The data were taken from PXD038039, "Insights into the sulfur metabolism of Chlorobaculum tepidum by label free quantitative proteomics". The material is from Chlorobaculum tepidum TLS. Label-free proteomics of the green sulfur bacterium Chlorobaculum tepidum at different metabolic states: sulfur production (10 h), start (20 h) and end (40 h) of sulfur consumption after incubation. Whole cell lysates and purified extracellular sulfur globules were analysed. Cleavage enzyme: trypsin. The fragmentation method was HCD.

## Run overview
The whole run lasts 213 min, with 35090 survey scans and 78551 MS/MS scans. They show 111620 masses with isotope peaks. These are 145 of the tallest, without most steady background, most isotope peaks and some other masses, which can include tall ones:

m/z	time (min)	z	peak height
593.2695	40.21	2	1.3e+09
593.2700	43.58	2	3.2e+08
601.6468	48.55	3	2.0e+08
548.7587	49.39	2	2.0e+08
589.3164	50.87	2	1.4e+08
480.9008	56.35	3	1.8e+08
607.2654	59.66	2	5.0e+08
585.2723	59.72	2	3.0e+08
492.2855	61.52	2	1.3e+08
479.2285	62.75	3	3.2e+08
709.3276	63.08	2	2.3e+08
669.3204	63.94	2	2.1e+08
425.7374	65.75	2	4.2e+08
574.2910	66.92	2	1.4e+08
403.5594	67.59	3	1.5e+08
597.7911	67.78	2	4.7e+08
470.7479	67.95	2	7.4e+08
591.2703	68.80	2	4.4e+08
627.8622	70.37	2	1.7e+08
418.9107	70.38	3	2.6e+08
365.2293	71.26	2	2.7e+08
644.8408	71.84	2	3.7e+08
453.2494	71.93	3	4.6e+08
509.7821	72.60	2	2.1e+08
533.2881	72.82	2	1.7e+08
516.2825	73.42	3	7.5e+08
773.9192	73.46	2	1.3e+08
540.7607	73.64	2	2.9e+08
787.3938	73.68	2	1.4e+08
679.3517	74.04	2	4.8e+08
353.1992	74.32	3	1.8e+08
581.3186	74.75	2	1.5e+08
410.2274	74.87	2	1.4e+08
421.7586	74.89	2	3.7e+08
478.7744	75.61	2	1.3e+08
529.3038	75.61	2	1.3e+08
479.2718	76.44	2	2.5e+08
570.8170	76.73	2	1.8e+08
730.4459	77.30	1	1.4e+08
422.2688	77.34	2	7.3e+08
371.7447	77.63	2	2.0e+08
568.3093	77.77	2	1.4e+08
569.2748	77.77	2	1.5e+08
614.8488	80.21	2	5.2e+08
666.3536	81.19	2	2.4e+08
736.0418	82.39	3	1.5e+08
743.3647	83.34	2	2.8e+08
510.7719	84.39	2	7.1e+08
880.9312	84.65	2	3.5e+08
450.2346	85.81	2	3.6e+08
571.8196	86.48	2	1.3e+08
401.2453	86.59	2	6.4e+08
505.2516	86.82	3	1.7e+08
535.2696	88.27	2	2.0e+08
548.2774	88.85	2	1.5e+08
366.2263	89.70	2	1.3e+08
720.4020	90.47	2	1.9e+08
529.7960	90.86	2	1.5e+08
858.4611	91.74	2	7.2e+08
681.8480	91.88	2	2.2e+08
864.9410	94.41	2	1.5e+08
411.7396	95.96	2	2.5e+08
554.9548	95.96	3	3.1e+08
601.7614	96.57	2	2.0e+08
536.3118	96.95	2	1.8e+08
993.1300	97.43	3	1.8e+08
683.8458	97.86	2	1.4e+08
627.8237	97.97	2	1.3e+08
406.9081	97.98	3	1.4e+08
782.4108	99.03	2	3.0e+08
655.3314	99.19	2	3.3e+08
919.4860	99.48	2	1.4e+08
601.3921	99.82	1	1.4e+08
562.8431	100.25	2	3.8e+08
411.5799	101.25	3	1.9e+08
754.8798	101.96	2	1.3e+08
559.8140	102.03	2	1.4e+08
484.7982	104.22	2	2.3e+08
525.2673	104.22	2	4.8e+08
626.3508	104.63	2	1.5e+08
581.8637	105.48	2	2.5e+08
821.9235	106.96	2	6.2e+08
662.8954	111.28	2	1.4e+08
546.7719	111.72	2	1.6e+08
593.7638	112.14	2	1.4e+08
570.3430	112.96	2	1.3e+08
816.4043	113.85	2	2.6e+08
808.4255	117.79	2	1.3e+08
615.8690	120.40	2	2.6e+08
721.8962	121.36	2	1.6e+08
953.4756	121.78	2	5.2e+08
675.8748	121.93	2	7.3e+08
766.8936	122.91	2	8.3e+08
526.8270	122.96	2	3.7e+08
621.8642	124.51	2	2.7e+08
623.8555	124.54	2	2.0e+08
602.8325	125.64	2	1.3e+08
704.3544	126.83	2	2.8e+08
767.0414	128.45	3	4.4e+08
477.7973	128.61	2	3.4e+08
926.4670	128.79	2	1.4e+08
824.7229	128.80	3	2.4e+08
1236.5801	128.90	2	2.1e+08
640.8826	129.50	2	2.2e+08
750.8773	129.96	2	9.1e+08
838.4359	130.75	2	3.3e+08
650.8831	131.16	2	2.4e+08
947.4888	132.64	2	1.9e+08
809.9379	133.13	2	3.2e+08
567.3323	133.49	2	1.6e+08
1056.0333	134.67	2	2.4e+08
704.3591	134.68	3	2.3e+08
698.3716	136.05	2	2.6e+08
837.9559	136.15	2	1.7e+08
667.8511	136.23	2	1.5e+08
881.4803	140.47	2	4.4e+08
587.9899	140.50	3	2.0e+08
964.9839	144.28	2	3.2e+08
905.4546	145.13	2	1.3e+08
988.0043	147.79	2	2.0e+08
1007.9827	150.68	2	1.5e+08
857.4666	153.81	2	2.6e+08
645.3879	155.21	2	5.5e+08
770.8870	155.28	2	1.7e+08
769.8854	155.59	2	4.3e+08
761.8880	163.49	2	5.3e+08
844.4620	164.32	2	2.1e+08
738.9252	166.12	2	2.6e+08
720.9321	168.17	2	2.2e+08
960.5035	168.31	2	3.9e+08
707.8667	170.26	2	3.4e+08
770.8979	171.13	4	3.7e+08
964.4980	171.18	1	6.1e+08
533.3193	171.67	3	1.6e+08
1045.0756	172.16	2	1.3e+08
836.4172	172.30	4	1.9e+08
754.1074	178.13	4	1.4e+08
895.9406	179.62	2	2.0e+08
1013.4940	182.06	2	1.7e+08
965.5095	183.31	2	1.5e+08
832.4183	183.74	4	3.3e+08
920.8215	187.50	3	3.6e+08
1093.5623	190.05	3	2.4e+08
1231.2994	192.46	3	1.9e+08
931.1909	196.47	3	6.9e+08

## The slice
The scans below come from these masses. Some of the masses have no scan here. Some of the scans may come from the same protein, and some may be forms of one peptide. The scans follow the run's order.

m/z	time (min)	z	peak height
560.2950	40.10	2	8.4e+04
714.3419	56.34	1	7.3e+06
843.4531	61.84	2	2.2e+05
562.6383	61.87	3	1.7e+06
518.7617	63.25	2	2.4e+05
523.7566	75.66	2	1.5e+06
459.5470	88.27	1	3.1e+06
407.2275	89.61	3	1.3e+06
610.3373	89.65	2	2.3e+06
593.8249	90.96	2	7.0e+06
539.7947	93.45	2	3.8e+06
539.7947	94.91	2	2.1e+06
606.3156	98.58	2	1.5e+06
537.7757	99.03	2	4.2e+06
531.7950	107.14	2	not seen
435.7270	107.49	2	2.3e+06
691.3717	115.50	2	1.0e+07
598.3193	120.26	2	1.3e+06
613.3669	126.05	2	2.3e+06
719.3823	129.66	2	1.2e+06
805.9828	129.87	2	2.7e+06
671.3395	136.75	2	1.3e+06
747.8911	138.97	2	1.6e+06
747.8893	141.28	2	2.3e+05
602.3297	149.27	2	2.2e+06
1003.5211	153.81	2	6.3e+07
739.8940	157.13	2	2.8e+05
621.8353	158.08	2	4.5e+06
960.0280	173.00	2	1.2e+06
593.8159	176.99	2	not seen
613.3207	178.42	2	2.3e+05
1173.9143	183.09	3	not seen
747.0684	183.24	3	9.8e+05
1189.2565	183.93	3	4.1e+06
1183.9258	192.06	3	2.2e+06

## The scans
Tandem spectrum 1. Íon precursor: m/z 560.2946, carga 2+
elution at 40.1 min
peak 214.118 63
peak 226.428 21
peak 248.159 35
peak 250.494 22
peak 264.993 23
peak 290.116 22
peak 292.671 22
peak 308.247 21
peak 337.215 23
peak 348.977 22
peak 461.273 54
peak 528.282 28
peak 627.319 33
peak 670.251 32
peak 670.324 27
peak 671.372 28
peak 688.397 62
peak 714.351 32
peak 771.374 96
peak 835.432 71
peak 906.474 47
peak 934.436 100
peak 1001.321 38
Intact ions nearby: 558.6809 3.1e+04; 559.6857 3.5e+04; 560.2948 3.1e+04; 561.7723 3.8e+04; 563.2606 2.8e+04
Proposed peptide: AAAAM(ox)QVAAATK
ID confidence: high
Ions assigned:
214.118  b3
248.159  y2
290.116  AAM(ox) internal
461.273  y5
671.372  y7-NH3
688.397  y7
835.432  y8
906.474  y9

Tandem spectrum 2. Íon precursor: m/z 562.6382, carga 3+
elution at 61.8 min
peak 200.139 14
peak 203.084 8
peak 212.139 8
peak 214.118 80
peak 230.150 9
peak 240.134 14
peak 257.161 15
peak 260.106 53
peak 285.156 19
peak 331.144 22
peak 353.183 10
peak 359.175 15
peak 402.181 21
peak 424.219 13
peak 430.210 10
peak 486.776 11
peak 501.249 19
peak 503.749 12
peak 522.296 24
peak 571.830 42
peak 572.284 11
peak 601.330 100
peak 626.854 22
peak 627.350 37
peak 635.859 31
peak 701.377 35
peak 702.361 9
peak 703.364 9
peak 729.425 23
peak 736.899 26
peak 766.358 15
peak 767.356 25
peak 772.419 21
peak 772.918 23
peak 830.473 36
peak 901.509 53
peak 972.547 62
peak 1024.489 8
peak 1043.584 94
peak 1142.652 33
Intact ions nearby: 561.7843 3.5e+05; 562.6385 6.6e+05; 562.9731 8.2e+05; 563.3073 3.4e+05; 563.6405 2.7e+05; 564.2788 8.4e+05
Proposed peptide: AAAAMQVAAATKPAQSAK
ID confidence: very high
Ions assigned:
200.139  y2-H2O
203.084  AM internal
212.139  TK-H2O internal
214.118  b3
230.150  TK internal
257.161  a4
260.106  MQ internal
285.156  b4
331.144  AMQ internal
359.175  MQV internal
402.181  AAMQ internal
430.210  AMQV internal
486.776  y10 2+
522.296  y11 2+
571.830  y12 2+
601.330  y6
626.854  y13-H2O 2+
635.859  y13 2+
701.377  y14 2+
729.425  y7
736.899  y15 2+
772.419  y16 2+
772.918  y16 2+ isotope
830.473  y8
901.509  y9
972.547  y10
1043.584  y11
1142.652  y12

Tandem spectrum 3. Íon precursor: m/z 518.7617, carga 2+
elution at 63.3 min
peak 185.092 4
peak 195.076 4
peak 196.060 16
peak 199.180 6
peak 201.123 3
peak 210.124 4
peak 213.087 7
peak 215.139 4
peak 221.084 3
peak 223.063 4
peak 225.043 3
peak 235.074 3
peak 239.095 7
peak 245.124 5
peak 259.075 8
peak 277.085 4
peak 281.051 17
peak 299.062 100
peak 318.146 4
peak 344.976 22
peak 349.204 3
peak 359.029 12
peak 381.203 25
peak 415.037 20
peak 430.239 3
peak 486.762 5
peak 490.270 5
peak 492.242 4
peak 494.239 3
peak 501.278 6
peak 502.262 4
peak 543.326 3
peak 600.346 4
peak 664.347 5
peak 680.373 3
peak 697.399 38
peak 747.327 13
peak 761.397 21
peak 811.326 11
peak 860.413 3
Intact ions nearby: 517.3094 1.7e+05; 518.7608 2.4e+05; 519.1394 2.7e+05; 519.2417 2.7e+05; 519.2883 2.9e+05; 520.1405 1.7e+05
Proposed peptide: M(ox)SALQPVM(ox)K
ID confidence: high
Ions assigned:
235.074  b2
486.762  precursor-CH4SO 2+
490.270  y4

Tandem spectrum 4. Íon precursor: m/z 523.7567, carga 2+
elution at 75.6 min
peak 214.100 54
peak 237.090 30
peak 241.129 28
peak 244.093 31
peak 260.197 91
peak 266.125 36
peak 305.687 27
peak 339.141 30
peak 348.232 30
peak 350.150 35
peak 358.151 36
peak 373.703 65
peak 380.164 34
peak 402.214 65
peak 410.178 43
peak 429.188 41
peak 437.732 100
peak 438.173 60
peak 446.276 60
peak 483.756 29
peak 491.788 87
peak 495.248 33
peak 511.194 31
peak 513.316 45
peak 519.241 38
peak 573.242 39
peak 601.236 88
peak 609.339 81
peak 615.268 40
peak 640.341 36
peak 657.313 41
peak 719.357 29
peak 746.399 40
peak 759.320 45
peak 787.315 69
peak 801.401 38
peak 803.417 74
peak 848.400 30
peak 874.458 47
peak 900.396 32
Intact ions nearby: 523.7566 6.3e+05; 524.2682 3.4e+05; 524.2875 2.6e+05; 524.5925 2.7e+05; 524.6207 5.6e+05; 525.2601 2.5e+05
Proposed peptide: GDAGHYWLK
ID confidence: very high
Ions assigned:
244.093  b3
260.197  y2
266.125  AGH internal
350.150  YW internal
358.151  GHY internal
373.703  y5 2+
402.214  y6 2+
410.178  a5
429.188  AGHY internal
437.732  y7 2+
438.173  b5
446.276  y3
495.248  y8 2+
573.242  a6
601.236  b6
609.339  y4
746.399  y5
759.320  a7
787.315  b7
803.417  y6
874.458  y7
900.396  b8

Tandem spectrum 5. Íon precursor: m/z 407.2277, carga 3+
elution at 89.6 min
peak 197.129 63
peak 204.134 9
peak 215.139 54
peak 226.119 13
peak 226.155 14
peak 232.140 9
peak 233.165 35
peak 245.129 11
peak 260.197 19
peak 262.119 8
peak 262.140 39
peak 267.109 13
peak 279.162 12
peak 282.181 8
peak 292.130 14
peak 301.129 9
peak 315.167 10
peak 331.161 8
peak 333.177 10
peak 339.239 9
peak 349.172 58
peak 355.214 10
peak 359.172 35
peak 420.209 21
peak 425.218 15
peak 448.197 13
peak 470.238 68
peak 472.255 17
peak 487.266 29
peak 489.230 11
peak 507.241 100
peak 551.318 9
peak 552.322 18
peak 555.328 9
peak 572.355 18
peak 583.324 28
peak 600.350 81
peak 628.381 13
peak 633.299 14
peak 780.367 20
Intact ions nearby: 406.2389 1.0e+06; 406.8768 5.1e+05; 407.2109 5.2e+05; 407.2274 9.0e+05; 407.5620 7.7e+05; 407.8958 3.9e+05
Proposed peptide: KPFNLISASDK
ID confidence: very high
Ions assigned:
226.155  b2
245.129  PF internal
262.119  FN internal
262.140  y2
331.161  y3-H2O
349.172  y3
355.214  b3-H2O
359.172  PFN internal
420.209  y4
470.238  b4-NH3
472.255  PFNL internal
487.266  b4
489.230  y5-H2O
507.241  y5
572.355  a5
583.324  b5-NH3
600.350  b5

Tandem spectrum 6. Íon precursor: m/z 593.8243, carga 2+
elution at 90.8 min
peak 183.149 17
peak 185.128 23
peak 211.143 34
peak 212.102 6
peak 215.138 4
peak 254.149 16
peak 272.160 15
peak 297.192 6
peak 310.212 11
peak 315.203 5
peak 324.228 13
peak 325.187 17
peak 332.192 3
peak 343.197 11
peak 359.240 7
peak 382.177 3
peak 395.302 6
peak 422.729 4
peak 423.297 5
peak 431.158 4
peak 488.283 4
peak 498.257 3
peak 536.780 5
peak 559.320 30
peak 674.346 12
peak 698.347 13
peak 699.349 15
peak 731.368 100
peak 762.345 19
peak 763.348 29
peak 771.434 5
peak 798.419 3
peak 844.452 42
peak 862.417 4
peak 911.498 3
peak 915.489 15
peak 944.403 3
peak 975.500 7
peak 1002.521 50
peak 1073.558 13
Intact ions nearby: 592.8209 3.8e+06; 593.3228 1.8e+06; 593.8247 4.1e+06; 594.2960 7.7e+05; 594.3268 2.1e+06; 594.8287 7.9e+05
Proposed peptide: LASAIGDAEALR
ID confidence: very high
Ions assigned:
185.128  b2
254.149  b3-H2O
272.160  b3
315.203  a4
325.187  b4-H2O
343.197  b4
359.240  y3
422.729  y8 2+
488.283  y4
559.320  y5
674.346  y6
731.368  y7
844.452  y8
915.489  y9
1002.521  y10
1073.558  y11
Probable second peptide in the scan: LPLVPM(ox)ADANK (2+), giving b2 211.143, b3 324.228, y3 332.192, b4 423.297, y7 762.345

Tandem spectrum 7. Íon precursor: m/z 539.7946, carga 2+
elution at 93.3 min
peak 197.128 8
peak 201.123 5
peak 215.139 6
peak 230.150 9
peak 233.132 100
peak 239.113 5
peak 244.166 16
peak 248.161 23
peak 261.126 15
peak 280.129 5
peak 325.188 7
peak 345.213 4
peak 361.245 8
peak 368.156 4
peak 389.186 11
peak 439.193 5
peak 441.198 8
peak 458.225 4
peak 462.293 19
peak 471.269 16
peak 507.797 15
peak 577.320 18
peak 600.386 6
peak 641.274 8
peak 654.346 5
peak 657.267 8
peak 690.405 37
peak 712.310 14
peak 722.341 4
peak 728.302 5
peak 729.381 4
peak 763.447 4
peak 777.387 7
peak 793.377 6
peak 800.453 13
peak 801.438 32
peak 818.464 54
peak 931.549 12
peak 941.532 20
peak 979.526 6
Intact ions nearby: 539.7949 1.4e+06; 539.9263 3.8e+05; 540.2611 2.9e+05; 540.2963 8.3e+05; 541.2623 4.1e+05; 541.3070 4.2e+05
Proposed peptide: M(ox)IQLDTLTK
ID confidence: very high
Ions assigned:
197.128  b2-CH4SO
215.139  TL internal
230.150  y2-H2O
233.132  a2
248.161  y2
261.126  b2
325.188  b3-CH4SO
361.245  y3
389.186  b3
458.225  QLDT internal
462.293  y4
507.797  precursor-CH4SO 2+
577.320  y5
654.346  b6-CH4SO
690.405  y6
800.453  y7-H2O
801.438  y7-NH3
818.464  y7
931.549  y8
Probable second peptide in the scan: THEAMAALAETM(ox)TPK (3+), giving b2 239.113, y2 244.166, y3 345.213, b3 368.156, b4 439.193, b6 641.274, b7 712.310, y6 722.341, y7 793.377

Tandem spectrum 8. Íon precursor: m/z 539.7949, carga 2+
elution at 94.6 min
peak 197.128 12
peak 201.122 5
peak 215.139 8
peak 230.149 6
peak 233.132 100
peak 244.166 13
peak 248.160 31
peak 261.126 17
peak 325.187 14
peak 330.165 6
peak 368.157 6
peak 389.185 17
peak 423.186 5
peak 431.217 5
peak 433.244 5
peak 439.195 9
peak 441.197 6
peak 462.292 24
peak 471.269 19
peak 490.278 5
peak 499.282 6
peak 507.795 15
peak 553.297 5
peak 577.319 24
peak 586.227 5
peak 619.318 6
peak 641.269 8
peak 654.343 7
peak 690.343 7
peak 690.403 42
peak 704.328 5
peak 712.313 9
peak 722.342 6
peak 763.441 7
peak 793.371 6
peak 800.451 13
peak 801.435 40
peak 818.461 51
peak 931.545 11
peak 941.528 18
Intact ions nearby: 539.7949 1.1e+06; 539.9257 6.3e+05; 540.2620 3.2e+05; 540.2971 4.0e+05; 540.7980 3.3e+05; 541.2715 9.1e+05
The same precursor as scan 7. Recurring here: that scan's b2, b3, y2, y4, y5, y6, y7 and y8.
Proposed peptide: M(ox)IQLDTLTK
ID confidence: very high
Ions assigned:
197.128  b2-CH4SO
215.139  TL internal
230.149  y2-H2O
233.132  a2
248.160  y2
261.126  b2
325.187  b3-CH4SO
330.165  LDT internal
389.185  b3
431.217  DTLT internal
462.292  y4
507.795  precursor-CH4SO 2+
553.297  b5-CH4SO
577.319  y5
654.343  b6-CH4SO
690.403  y6
800.451  y7-H2O
801.435  y7-NH3
818.461  y7
931.545  y8

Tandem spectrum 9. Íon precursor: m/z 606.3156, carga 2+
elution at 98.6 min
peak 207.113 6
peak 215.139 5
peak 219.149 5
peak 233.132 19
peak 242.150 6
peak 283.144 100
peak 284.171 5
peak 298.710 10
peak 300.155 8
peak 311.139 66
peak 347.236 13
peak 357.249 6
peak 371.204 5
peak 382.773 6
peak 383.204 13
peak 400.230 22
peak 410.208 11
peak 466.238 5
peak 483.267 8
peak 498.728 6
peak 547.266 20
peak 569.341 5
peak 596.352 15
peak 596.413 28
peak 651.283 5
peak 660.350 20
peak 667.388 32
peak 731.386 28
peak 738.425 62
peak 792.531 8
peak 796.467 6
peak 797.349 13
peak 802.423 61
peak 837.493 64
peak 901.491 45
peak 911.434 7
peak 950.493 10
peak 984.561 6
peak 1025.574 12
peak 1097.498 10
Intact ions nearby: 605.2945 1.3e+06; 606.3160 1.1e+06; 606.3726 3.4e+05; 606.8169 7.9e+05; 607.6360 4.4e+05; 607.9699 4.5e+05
Proposed peptide: YFVAAIM(ox)PQR
ID confidence: very high
Ions assigned:
242.150  VAA internal
283.144  a2
311.139  b2
383.204  y3-NH3
400.230  y3
410.208  b3
483.267  y4-CH4SO
547.266  y4
596.352  y5-CH4SO
660.350  y5
667.388  y6-CH4SO
731.386  y6
738.425  y7-CH4SO
802.423  y7
837.493  y8-CH4SO
901.491  y8
984.561  y9-CH4SO

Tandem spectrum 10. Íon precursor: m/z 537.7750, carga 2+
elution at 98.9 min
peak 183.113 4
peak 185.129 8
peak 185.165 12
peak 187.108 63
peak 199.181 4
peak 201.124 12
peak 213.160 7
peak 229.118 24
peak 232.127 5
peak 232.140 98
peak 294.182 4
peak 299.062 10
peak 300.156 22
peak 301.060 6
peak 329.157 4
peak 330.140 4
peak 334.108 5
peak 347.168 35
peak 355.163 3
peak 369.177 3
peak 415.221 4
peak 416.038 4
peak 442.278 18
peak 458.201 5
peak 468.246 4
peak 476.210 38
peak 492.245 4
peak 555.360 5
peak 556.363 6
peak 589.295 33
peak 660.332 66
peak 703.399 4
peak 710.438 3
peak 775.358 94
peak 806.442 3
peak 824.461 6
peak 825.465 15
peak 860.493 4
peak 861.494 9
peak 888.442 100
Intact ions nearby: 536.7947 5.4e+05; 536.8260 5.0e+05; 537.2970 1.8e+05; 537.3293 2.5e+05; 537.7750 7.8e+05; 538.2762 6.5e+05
Proposed peptide: SVLDALEN(deam)GR
ID confidence: very high
Ions assigned:
185.129  AL internal
185.165  VL-CO internal
187.108  b2
201.124  LD-CO internal
213.160  VL internal
229.118  LD internal
232.140  y2
300.156  LDA internal
329.157  y3-H2O
330.140  y3-NH3
347.168  y3
415.221  b4
458.201  y4-H2O
468.246  b5-H2O
476.210  y4
589.295  y5
660.332  y6
775.358  y7
888.442  y8

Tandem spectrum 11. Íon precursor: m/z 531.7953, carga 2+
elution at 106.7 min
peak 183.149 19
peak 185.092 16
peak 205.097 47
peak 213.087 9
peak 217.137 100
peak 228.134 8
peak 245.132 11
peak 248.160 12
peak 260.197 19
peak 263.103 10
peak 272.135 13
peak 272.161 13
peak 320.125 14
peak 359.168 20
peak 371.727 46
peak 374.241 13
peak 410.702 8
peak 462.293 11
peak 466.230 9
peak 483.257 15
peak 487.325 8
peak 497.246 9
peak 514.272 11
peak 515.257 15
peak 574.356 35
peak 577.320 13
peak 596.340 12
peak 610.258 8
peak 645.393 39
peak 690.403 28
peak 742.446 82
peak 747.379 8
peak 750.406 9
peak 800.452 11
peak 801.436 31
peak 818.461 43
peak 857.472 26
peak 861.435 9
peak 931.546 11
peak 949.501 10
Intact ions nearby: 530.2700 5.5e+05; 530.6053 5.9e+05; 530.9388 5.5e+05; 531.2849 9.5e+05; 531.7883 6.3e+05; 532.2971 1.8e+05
Against scan 7, this peptide measures about 16.00 Da lighter. Recurring here: that scan's y2, y4, y5, y6, y7 and y8. Shifted by that mass: scan 7's b2 to 245.132.
Proposed peptide: MIQLDTLTK
ID confidence: very high
Ions assigned:
217.137  a2
245.132  b2
248.160  y2
462.293  y4
577.320  y5
690.403  y6
800.452  y7-H2O
801.436  y7-NH3
818.461  y7
931.546  y8
Probable second peptide in the scan: GFDPASLNIK (2+), giving b2 205.097, y2 260.197, b3 320.125, y3 374.241, y4 487.325, y5 574.356, y6 645.393, y7 742.446, y8 857.472

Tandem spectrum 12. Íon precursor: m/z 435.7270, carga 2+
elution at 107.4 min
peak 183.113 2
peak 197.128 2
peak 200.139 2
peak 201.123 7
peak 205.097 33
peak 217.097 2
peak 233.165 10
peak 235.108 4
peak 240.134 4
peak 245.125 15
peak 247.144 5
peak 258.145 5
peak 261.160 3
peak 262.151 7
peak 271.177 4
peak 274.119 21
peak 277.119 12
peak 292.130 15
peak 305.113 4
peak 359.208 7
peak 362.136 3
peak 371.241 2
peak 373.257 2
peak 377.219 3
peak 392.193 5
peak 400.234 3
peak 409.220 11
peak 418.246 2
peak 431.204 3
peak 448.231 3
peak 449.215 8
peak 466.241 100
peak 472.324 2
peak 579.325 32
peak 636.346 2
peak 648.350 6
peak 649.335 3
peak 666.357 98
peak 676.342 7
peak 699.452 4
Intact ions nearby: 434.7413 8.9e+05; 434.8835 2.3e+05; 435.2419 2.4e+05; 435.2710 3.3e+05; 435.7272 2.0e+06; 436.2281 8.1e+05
Proposed peptide: GFSLGFSR
ID confidence: very high
Ions assigned:
183.113  SL-H2O internal
201.123  SL internal
205.097  b2
217.097  FS-H2O internal
235.108  FS internal
240.134  SLG-H2O internal
245.125  y2-NH3
258.145  SLG internal
262.151  y2
274.119  b3-H2O
292.130  b3
392.193  y3-NH3
409.220  y3
448.231  y4-H2O
449.215  y4-NH3
466.241  y4
579.325  y5
648.350  y6-H2O
649.335  y6-NH3
666.357  y6

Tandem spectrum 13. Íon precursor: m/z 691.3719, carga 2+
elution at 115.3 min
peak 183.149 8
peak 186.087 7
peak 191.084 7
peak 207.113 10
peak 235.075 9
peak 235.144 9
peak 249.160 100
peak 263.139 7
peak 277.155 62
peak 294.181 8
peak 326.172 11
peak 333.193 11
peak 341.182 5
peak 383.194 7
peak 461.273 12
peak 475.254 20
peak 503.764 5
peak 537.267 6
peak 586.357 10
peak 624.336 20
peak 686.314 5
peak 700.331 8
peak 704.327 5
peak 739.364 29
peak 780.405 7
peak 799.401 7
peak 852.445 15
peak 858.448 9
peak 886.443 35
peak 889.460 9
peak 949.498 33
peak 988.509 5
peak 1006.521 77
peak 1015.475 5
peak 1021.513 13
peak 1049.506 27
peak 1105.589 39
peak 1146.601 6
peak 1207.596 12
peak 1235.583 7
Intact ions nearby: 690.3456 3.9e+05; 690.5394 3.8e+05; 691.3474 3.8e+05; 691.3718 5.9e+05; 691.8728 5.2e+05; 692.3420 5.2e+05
Proposed peptide: LYVGPLDYNTVK
ID confidence: very high
Ions assigned:
235.144  YV-CO internal
249.160  a2
263.139  YV internal
277.155  b2
326.172  PLD internal
383.194  GPLD internal
461.273  y4
475.254  y8 2+
503.764  y9 2+
624.336  y5
704.327  PLDYNT internal
739.364  y6
852.445  y7
949.498  y8
988.509  y9-H2O
1006.521  y9
1105.589  y10
Probable second peptide in the scan: SM(ox)MDTVYNEFK (2+), giving b2 235.075, y2 294.181, y4 537.267, y5 700.331, y6 799.401, y8 1015.475

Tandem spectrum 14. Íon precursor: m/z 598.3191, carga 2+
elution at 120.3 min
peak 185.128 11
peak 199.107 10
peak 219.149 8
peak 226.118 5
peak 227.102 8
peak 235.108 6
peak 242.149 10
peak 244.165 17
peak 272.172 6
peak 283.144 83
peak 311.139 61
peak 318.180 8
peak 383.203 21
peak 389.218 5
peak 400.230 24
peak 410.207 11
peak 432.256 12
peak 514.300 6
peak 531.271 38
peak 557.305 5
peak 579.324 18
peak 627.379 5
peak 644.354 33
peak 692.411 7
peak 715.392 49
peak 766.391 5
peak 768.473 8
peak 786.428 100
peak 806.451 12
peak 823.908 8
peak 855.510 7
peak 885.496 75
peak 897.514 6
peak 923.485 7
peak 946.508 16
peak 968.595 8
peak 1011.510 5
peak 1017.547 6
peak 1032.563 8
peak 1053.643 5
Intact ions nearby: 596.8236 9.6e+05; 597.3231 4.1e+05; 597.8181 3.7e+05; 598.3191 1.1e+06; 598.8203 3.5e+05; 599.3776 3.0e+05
Compared with scan 9, the neutral mass is about 15.99 Da lighter. The peaks in common include that scan's b2, b3 and y3. Shifted by that mass: scan 9's y4 to 531.271, y5 to 644.354, y6 to 715.392, y7 to 786.428, y8 to 885.496.
Proposed peptide: YFVAAIMPQR
ID confidence: very high
Ions assigned:
185.128  AI internal
226.118  PQ internal
242.149  VAA internal
283.144  a2
311.139  b2
318.180  FVA internal
383.203  y3-NH3
389.218  FVAA internal
400.230  y3
410.207  b3
531.271  y4
644.354  y5
715.392  y6
786.428  y7
885.496  y8
1032.563  y9

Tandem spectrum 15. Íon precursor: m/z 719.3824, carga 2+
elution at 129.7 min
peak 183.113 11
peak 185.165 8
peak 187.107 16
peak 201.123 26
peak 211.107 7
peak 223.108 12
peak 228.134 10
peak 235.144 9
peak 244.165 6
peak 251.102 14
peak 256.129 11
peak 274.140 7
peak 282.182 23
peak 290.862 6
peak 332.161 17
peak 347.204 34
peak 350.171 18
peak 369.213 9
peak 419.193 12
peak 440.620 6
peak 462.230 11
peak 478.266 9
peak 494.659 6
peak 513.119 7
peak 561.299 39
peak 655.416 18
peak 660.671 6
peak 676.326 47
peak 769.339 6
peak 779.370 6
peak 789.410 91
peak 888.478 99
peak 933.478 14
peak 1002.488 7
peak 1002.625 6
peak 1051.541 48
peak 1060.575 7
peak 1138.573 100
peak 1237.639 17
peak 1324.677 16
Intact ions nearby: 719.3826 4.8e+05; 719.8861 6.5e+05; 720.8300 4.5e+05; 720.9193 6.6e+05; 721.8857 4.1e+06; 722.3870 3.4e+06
Proposed peptide: LSVSYVLDVDATR
ID confidence: very high
Ions assigned:
183.113  b2-H2O
187.107  SV internal
201.123  b2
223.108  SY-CO internal
251.102  SY internal
256.129  SVS-H2O internal
274.140  SVS internal
282.182  b3-H2O
332.161  VSY-H2O internal
347.204  y3
350.171  VSY internal
369.213  b4-H2O
462.230  y4
561.299  y5
676.326  y6
789.410  y7
888.478  y8
1051.541  y9
1138.573  y10
1237.639  y11
1324.677  y12

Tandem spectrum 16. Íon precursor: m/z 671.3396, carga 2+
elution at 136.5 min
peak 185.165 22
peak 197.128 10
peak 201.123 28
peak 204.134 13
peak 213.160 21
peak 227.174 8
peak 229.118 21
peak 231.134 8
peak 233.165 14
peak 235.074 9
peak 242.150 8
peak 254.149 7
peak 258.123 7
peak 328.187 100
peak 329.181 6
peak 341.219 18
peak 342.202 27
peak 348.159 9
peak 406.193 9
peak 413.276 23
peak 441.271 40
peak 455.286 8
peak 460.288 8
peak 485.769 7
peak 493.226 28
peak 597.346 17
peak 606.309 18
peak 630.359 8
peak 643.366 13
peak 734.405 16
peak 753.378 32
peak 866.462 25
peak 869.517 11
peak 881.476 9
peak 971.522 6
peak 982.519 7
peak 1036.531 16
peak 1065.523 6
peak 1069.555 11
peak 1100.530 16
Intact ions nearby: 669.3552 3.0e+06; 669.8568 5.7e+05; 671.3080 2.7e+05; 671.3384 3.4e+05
Proposed peptide: GALSM(ox)LFLSSDGK
ID confidence: very high
Ions assigned:
204.134  y2
242.150  b3
329.181  b4
348.159  LSM(ox) internal
406.193  y4
493.226  y5
606.309  y6
753.378  y7
866.462  y8
1036.531  y10-CH4SO
1100.530  y10

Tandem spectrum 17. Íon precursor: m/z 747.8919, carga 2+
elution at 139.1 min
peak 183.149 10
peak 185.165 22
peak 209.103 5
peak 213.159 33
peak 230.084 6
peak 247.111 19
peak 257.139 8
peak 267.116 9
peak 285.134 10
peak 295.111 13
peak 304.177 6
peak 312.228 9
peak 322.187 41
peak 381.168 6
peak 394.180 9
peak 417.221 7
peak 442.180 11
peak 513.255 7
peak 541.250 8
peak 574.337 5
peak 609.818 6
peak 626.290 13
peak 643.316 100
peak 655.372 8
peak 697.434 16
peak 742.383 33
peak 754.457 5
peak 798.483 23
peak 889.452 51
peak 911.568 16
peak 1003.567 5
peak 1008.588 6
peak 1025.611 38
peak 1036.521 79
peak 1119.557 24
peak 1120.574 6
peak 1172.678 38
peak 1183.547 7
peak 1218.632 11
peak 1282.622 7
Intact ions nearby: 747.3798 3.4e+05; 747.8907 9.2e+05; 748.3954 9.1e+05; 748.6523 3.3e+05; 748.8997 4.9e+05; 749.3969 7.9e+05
Proposed peptide: LVVM(ox)FFVPENQR
ID confidence: very high
Ions assigned:
185.165  a2
213.159  b2
247.111  VM(ox) internal
267.116  M(ox)F-CO internal
295.111  M(ox)F internal
312.228  b3
394.180  VM(ox)F internal
417.221  y3
442.180  M(ox)FF internal
541.250  VM(ox)FF internal
626.290  y5-NH3
643.316  y5
742.383  y6
889.452  y7
1036.521  y8
1119.557  y9-CH4SO
1183.547  y9
1218.632  y10-CH4SO
1282.622  y10

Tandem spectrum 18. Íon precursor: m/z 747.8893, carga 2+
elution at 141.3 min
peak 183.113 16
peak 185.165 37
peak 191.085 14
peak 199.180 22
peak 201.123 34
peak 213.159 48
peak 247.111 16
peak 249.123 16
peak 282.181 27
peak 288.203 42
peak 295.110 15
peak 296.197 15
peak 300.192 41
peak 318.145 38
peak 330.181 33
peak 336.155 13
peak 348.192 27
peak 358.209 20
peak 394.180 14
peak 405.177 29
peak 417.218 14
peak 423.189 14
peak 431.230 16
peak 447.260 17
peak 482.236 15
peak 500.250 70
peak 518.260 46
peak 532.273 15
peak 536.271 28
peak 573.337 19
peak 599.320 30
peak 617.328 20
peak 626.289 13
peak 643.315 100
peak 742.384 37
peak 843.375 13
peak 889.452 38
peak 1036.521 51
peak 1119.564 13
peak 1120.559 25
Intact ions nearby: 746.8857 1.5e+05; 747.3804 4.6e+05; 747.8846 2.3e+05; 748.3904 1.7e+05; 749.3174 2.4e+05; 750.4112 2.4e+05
Same precursor as scan 17, but 2 min later. Recurring here: that scan's b2, y3, y5, y6, y7 and y8.
Proposed peptide: LVVM(ox)FFVPENQR
ID confidence: very high
Ions assigned:
185.165  a2
213.159  b2
394.180  VM(ox)F internal
417.218  y3
626.289  y5-NH3
643.315  y5
742.384  y6
889.452  y7
1036.521  y8
1119.564  y9-CH4SO

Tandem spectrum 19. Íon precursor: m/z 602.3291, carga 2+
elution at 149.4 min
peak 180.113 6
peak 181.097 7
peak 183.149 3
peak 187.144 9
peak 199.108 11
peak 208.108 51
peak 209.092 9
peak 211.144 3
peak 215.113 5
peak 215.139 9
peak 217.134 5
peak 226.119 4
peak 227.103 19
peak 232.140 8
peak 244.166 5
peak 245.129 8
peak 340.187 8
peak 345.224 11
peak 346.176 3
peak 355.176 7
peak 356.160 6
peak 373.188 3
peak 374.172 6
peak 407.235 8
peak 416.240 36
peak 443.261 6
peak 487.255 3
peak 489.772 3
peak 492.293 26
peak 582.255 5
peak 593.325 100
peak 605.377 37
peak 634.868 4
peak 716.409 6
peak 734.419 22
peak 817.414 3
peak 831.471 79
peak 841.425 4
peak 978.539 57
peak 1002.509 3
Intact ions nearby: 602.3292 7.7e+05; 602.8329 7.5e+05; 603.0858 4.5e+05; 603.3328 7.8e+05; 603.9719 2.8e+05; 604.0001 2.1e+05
Proposed peptide: QPFPELFLGR
ID confidence: very high
Ions assigned:
199.108  PE-CO internal
208.108  b2-H2O
209.092  b2-NH3
215.113  y2-NH3
217.134  PF-CO internal
226.119  b2
227.103  PE internal
232.140  y2
245.129  PF internal
340.187  PEL internal
345.224  y3
355.176  b3-H2O
356.160  b3-NH3
373.188  b3
374.172  FPE internal
407.235  y7-H2O 2+
416.240  y7 2+
487.255  FPEL internal
489.772  y8 2+
492.293  y4
582.255  b5-NH3
593.325  precursor-H2O 2+
605.377  y5
716.409  y6-H2O
734.419  y6
831.471  y7
841.425  b7-H2O
978.539  y8

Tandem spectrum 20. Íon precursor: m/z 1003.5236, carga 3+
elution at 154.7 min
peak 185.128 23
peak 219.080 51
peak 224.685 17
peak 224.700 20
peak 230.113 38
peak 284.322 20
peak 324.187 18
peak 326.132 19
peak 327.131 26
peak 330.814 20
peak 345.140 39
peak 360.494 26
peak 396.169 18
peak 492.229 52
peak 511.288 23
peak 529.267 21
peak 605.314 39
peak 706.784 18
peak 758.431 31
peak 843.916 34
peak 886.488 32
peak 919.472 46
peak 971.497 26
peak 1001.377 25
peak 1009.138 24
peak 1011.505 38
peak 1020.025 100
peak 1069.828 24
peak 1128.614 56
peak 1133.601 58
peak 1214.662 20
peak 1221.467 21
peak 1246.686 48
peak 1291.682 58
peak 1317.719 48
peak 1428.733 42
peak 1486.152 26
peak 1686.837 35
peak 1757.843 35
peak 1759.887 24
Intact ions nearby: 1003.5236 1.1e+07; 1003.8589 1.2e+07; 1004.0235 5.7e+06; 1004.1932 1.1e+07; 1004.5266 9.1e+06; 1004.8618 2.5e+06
Proposed peptide: LATQDTQLVPAIASGNHYELQGWQIVR
ID confidence: high
Ions assigned:
185.128  b2
327.131  TQD-H2O internal
345.140  TQD internal
529.267  b5
758.431  y6
843.916  y14 2+
886.488  y7
971.497  y17 2+
1011.505  y18-NH3 2+
1020.025  y18 2+
1128.614  y9
1291.682  y10
1428.733  y11
1686.837  y14
Probable second peptide in the scan: AM(ox)LEDIAILTGGTVISEEK (2+), giving b2 219.080, y4 492.229, y5 605.314, y9 919.472, y11 1133.601, y12 1246.686, y13 1317.719

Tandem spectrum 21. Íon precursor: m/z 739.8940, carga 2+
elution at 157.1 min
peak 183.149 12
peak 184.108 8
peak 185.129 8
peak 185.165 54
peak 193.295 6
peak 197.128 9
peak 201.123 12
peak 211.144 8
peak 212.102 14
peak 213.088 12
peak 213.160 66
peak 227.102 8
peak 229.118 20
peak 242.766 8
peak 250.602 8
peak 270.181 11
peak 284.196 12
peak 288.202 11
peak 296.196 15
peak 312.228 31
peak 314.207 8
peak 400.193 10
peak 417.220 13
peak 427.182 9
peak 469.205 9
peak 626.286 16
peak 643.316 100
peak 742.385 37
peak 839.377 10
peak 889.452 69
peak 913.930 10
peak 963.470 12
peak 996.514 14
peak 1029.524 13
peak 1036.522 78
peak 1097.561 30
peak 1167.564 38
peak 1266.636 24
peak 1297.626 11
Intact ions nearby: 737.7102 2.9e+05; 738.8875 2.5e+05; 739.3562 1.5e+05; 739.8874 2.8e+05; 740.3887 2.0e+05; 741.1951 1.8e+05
Relative to scan 18, this peptide measures about 15.99 Da lighter. Recurring here: scan 18's b2, y3, y5, y6, y7 and y8.
Proposed peptide: LVVMFFVPENQR
ID confidence: very high
Ions assigned:
185.165  a2
197.128  VP internal
213.160  b2
227.102  PE internal
312.228  b3
400.193  y3-NH3
417.220  y3
469.205  PENQ internal
626.286  y5-NH3
643.316  y5
742.385  y6
889.452  y7
1036.522  y8
1167.564  y9
1266.636  y10

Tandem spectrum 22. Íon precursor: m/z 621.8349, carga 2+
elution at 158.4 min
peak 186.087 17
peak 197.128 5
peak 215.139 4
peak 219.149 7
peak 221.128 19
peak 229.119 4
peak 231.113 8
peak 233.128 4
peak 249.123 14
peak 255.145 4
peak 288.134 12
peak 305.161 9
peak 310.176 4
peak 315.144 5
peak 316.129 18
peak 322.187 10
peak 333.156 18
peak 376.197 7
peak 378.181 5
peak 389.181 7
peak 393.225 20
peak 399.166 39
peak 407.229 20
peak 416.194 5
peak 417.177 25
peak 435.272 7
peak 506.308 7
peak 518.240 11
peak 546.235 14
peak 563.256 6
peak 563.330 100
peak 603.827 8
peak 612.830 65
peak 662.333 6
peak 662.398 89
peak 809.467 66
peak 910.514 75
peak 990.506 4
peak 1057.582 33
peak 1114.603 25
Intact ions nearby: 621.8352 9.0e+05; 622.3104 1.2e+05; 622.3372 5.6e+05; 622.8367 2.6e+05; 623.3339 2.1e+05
Proposed peptide: QGFTFVGIAFR
ID confidence: very high
Ions assigned:
186.087  b2
221.128  FT-CO internal
231.113  FT-H2O internal
249.123  FT internal
305.161  a3
315.144  b3-H2O
316.129  b3-NH3
322.187  y2
333.156  b3
376.197  y3-NH3
393.225  y3
416.194  b4-H2O
417.177  b4-NH3
506.308  y4
563.256  b5-H2O
563.330  y5
612.830  precursor-H2O 2+
662.333  b6-H2O
662.398  y6
809.467  y7
910.514  y8
1057.582  y9
1114.603  y10

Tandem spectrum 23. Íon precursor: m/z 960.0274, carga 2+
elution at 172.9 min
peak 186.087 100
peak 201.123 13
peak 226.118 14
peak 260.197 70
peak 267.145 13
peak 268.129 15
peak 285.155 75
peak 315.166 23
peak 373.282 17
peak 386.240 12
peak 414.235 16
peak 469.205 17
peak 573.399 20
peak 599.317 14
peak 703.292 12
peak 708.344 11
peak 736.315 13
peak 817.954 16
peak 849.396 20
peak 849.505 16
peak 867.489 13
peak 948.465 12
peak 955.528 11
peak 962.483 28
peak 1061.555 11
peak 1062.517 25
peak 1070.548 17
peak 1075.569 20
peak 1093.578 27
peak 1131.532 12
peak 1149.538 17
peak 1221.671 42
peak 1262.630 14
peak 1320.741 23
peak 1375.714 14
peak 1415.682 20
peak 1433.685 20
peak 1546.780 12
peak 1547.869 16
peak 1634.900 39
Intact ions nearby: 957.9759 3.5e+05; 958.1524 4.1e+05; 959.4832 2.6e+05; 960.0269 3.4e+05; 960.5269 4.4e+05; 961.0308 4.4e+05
Proposed peptide: NAVSGGLVKEDFESLILK
ID confidence: very high
Ions assigned:
186.087  b2
201.123  SL internal
260.197  y2
267.145  b3-H2O
268.129  b3-NH3
285.155  b3
315.166  AVSG internal
373.282  y3
469.205  b6-NH3
573.399  y5
599.317  b7
708.344  b14-H2O 2+
817.954  y15 2+
849.505  y7
867.489  y16 2+
955.528  b10
1070.548  b11
1075.569  y9-H2O
1093.578  y9
1221.671  y10
1320.741  y11
1415.682  b14-H2O
1433.685  b14
1546.780  b15
1547.869  y14
1634.900  y15

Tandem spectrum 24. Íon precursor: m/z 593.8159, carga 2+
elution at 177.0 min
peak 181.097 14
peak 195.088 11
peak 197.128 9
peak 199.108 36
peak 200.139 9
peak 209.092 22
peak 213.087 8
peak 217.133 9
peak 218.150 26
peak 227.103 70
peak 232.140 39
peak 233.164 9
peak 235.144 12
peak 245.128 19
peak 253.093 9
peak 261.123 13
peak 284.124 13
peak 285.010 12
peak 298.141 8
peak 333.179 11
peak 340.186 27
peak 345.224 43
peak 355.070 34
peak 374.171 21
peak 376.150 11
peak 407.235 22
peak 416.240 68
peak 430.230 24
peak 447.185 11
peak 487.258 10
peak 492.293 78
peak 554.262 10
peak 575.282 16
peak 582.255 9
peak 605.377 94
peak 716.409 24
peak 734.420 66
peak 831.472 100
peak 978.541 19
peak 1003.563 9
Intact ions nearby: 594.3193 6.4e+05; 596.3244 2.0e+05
Against scan 19, the neutral mass is about 17.03 Da lighter. Recurring here: that scan's y2, y3, y4, y5, y6, y7, y7 2+ and y8. Moved by the same mass: that scan's b2 to 209.092.
Proposed peptide: (pyro)-QPFPELFLGR
ID confidence: very high
Ions assigned:
181.097  a2
199.108  PE-CO internal
209.092  b2
217.133  PF-CO internal
227.103  PE internal
232.140  y2
245.128  PF internal
340.186  PEL internal
345.224  y3
374.171  FPE internal
407.235  y7-H2O 2+
416.240  y7 2+
487.258  FPEL internal
492.293  y4
554.262  a5
582.255  b5
605.377  y5
716.409  y6-H2O
734.420  y6
831.472  y7
978.541  y8

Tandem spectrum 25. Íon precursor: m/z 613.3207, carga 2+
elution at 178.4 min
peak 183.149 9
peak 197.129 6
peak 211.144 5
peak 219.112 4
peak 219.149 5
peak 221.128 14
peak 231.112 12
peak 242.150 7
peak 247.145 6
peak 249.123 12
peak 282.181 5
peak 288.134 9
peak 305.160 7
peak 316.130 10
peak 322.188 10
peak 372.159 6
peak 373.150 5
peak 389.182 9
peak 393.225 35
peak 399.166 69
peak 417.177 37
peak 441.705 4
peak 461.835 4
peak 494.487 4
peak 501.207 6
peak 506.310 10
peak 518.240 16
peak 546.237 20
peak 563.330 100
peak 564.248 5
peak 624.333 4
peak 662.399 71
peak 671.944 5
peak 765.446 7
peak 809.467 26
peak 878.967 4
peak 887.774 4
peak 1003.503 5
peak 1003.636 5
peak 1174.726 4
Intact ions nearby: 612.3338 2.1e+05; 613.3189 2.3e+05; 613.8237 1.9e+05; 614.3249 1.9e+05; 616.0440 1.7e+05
Relative to scan 22, this peptide measures about 17.03 Da lighter. Recurring here: scan 22's y2, y3, y4, y5, y6 and y7. Shifted by that mass: that scan's b3 to 316.130.
Proposed peptide: (pyro)-QGFTFVGIAFR
ID confidence: very high
Ions assigned:
219.112  AF internal
219.149  FV-CO internal
221.128  FT-CO internal
231.112  FT-H2O internal
242.150  GIA internal
247.145  FV internal
249.123  FT internal
288.134  a3
305.160  y2-NH3
316.130  b3
322.188  y2
389.182  a4
393.225  y3
399.166  b4-H2O
417.177  b4
506.310  y4
546.237  b5-H2O
563.330  y5
564.248  b5
662.399  y6
809.467  y7

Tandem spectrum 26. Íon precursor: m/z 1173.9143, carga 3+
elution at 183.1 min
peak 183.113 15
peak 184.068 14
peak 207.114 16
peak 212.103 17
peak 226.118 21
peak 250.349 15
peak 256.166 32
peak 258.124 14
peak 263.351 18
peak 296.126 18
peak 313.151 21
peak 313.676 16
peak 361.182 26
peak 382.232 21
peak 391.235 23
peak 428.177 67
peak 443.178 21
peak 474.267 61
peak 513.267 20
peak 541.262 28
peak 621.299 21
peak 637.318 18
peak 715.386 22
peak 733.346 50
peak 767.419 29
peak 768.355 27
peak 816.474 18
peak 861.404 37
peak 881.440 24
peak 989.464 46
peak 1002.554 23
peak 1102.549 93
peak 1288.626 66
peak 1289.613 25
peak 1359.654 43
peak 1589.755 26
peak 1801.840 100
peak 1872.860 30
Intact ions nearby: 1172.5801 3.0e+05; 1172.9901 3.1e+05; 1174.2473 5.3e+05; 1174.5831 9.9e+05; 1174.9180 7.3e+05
Proposed peptide: AIAYSDFIPNTDLLLAPDTEAWLQQGSDLGER
ID confidence: high
Ions assigned:
212.103  PN internal
256.166  b3
258.124  AW internal
313.151  PNT internal
361.182  y3
428.177  PNTD internal
443.178  PDTE internal
474.267  y4
541.262  PNTDL internal
733.346  y7
768.355  b7
861.404  y8
881.440  b8
989.464  y9
1102.549  y10
1288.626  y11
1359.654  y12
1589.755  y14
1801.840  y16
1872.860  y17

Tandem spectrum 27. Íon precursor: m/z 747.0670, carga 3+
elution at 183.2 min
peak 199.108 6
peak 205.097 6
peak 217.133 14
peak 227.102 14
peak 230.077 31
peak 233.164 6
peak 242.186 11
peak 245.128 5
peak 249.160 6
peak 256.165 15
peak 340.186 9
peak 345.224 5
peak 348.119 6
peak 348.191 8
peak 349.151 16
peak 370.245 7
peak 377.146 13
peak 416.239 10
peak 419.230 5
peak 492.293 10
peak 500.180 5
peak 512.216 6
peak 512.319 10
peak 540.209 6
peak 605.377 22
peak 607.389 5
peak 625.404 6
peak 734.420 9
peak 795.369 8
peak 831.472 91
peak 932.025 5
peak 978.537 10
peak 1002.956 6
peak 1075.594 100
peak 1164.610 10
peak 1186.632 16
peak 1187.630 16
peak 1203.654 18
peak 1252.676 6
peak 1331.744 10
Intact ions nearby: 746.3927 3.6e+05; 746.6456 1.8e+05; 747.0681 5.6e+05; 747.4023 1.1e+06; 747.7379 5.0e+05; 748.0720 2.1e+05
Compared with scan 19, the neutral mass is about 1035.54 Da heavier. Shared peaks include that scan's y3, y4, y5, y6, y7, y7 2+ and y8.
Proposed peptide: DGGFYLAALKQPFPELFLGR
ID confidence: very high
Ions assigned:
199.108  PE-CO internal
205.097  GF internal
217.133  PF-CO internal
227.102  PE internal
230.077  b3
242.186  LK internal
245.128  PF internal
256.165  LAA internal
340.186  PEL internal
345.224  y3
348.191  YLA internal
349.151  a4
370.245  LKQ internal
377.146  b4
416.239  y7 2+
419.230  YLAA internal
492.293  y4
512.216  a5
540.209  b5
605.377  y5
734.420  y6
795.369  b8
831.472  y7
932.025  y16 2+
978.537  y8
1075.594  y9
1164.610  b11
1186.632  y10-NH3
1187.630  y10-NH3 isotope
1203.654  y10
1331.744  y11

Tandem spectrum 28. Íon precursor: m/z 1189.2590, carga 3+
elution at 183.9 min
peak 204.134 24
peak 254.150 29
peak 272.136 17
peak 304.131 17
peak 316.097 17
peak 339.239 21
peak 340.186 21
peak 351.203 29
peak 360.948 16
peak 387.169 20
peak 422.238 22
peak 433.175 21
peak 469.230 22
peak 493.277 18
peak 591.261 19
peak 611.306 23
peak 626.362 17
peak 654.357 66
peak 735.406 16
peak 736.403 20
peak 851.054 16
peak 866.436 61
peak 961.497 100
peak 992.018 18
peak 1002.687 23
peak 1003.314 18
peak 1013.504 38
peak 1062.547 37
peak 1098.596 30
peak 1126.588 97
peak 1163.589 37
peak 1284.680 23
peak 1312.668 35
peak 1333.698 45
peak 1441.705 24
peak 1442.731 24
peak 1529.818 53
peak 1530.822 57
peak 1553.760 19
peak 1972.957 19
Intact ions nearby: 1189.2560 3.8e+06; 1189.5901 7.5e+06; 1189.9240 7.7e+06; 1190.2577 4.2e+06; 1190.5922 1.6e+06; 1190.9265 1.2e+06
Proposed peptide: DRPATLPDFLWEM(ox)GVEYPVGLTTPELEAAFGK
ID confidence: very high
Ions assigned:
204.134  y2
254.150  PVG internal
272.136  b2
304.131  M(ox)GV internal
340.186  PEL internal
351.203  y3
422.238  y4
433.175  EM(ox)GV internal
469.230  PELE internal
493.277  y5
611.306  PELEAA internal
626.362  a6
654.357  b6
735.406  y7
866.436  b8
961.497  y9
1013.504  b9
1062.547  y10
1098.596  a10
1126.588  b10
1163.589  y11
1284.680  a11
1312.668  b11
1333.698  y13
1441.705  b12
1529.818  y15
1530.822  y15 isotope

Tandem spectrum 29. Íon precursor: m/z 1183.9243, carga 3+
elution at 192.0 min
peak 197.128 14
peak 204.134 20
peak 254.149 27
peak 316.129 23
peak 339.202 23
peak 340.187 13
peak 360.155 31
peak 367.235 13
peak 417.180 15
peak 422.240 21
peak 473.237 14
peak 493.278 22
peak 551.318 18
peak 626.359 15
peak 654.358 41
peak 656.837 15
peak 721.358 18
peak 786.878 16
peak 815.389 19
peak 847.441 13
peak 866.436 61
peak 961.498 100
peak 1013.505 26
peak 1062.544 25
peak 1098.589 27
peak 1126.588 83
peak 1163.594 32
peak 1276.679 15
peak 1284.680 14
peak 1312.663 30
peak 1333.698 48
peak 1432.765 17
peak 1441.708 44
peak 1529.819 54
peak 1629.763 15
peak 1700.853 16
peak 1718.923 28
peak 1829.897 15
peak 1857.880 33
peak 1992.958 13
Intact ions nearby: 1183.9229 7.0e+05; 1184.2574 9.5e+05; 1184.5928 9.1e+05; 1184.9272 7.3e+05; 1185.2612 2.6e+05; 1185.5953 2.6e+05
Relative to scan 28, the neutral mass is about 16.00 Da lighter. Recurring here: that scan's y2, y4, y5, y9, y10, y11, y13 and y15.
Proposed peptide: DRPATLPDFLWEMGVEYPVGLTTPELEAAFGK
ID confidence: very high
Ions assigned:
197.128  PV internal
204.134  y2
254.149  PVG internal
316.129  WE internal
340.187  PEL internal
360.155  PDF internal
367.235  PVGL internal
417.180  EMGV internal
422.240  y4
473.237  LPDF internal
493.278  y5
626.359  a6
654.358  b6
656.837  b11 2+
721.358  b12 2+
786.878  b13 2+
815.389  b14 2+
866.436  b8
961.498  y9
1013.505  b9
1062.544  y10
1098.589  a10
1126.588  b10
1163.594  y11
1276.679  y12
1284.680  a11
1312.663  b11
1333.698  y13
1432.765  y14
1441.708  b12
1529.819  y15
1629.763  b14
1829.897  a16
1857.880  b16

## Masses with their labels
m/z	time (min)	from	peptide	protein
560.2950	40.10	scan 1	AAAAM(ox)QVAAATK	yidC
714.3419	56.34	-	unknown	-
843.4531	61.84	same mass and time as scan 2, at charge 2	AAAAMQVAAATKPAQSAK	yidC
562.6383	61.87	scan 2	AAAAMQVAAATKPAQSAK	yidC
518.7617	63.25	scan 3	M(ox)SALQPVM(ox)K	yidC
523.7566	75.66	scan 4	GDAGHYWLK	PTS system, IIA component (Q8KEQ6)
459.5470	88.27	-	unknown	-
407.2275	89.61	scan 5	KPFNLISASDK	yidC
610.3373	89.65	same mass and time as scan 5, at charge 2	KPFNLISASDK	yidC
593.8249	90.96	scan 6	LASAIGDAEALR	Glycosyltransferase (Q8KCK0)
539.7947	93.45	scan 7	M(ox)IQLDTLTK	PTS system, IIA component (Q8KEQ6)
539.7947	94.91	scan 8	M(ox)IQLDTLTK	PTS system, IIA component (Q8KEQ6)
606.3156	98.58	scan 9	YFVAAIM(ox)PQR	yidC
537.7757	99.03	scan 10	SVLDALEN(deam)GR	PTS system, IIA component (Q8KEQ6)
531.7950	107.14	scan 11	MIQLDTLTK	PTS system, IIA component (Q8KEQ6)
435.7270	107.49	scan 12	GFSLGFSR	Glycosyltransferase (Q8KCK0)
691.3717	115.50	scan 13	LYVGPLDYNTVK	yidC
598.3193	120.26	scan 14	YFVAAIMPQR	yidC
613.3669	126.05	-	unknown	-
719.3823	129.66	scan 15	LSVSYVLDVDATR	yidC
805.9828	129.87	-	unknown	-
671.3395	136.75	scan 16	GALSM(ox)LFLSSDGK	yidC
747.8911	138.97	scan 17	LVVM(ox)FFVPENQR	PTS system, IIA component (Q8KEQ6)
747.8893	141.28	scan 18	LVVM(ox)FFVPENQR	PTS system, IIA component (Q8KEQ6)
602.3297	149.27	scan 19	QPFPELFLGR	Glycosyltransferase (Q8KCK0)
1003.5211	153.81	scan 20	LATQDTQLVPAIASGNHYELQGWQIVR	PTS system, IIA component (Q8KEQ6)
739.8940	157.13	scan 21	LVVMFFVPENQR	PTS system, IIA component (Q8KEQ6)
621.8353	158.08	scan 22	QGFTFVGIAFR	Thiol:disulfide interchange protein, thioredoxin family (Q8KDM3)
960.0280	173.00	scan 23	NAVSGGLVKEDFESLILK	Thiol:disulfide interchange protein, thioredoxin family (Q8KDM3)
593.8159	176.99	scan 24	(pyro)-QPFPELFLGR	Glycosyltransferase (Q8KCK0)
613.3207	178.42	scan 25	(pyro)-QGFTFVGIAFR	Thiol:disulfide interchange protein, thioredoxin family (Q8KDM3)
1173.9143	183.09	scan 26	AIAYSDFIPNTDLLLAPDTEAWLQQGSDLGER	Glycosyltransferase (Q8KCK0)
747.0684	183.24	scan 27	DGGFYLAALKQPFPELFLGR	Glycosyltransferase (Q8KCK0)
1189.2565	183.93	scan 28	DRPATLPDFLWEM(ox)GVEYPVGLTTPELEAAFGK	Thiol:disulfide interchange protein, thioredoxin family (Q8KDM3)
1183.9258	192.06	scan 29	DRPATLPDFLWEMGVEYPVGLTTPELEAAFGK	Thiol:disulfide interchange protein, thioredoxin family (Q8KDM3)

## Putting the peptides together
- Scans 1, 2, 3, 5, 9, 13, 14, 15 and 16: 8 peptides of Membrane protein insertase YidC (yidC, Q8KGG2). These scans cover residues 111-134, 160-172, 266-275, 316-327, 396-404 and 567-584 of its 590 residues.
- Scans 4, 7, 8, 10, 11, 17, 18, 20 and 21: 5 peptides of PTS system, IIA component (CT0629, Q8KEQ6). These scans cover residues 4-13, 100-111, 166-174, 177-185 and 214-240 of its 271 residues.
- Scans 6, 12, 19, 24, 26 and 27: 5 peptides of Glycosyltransferase (CT1415, Q8KCK0). These scans cover residues 25-36, 57-88, 96-103 and 138-157 of its 202 residues.
- Scans 22, 23, 25, 28 and 29: 3 peptides of Thiol:disulfide interchange protein, thioredoxin family (CT1023, Q8KDM3). These scans cover residues 94-136 and 160-177 of its 185 residues.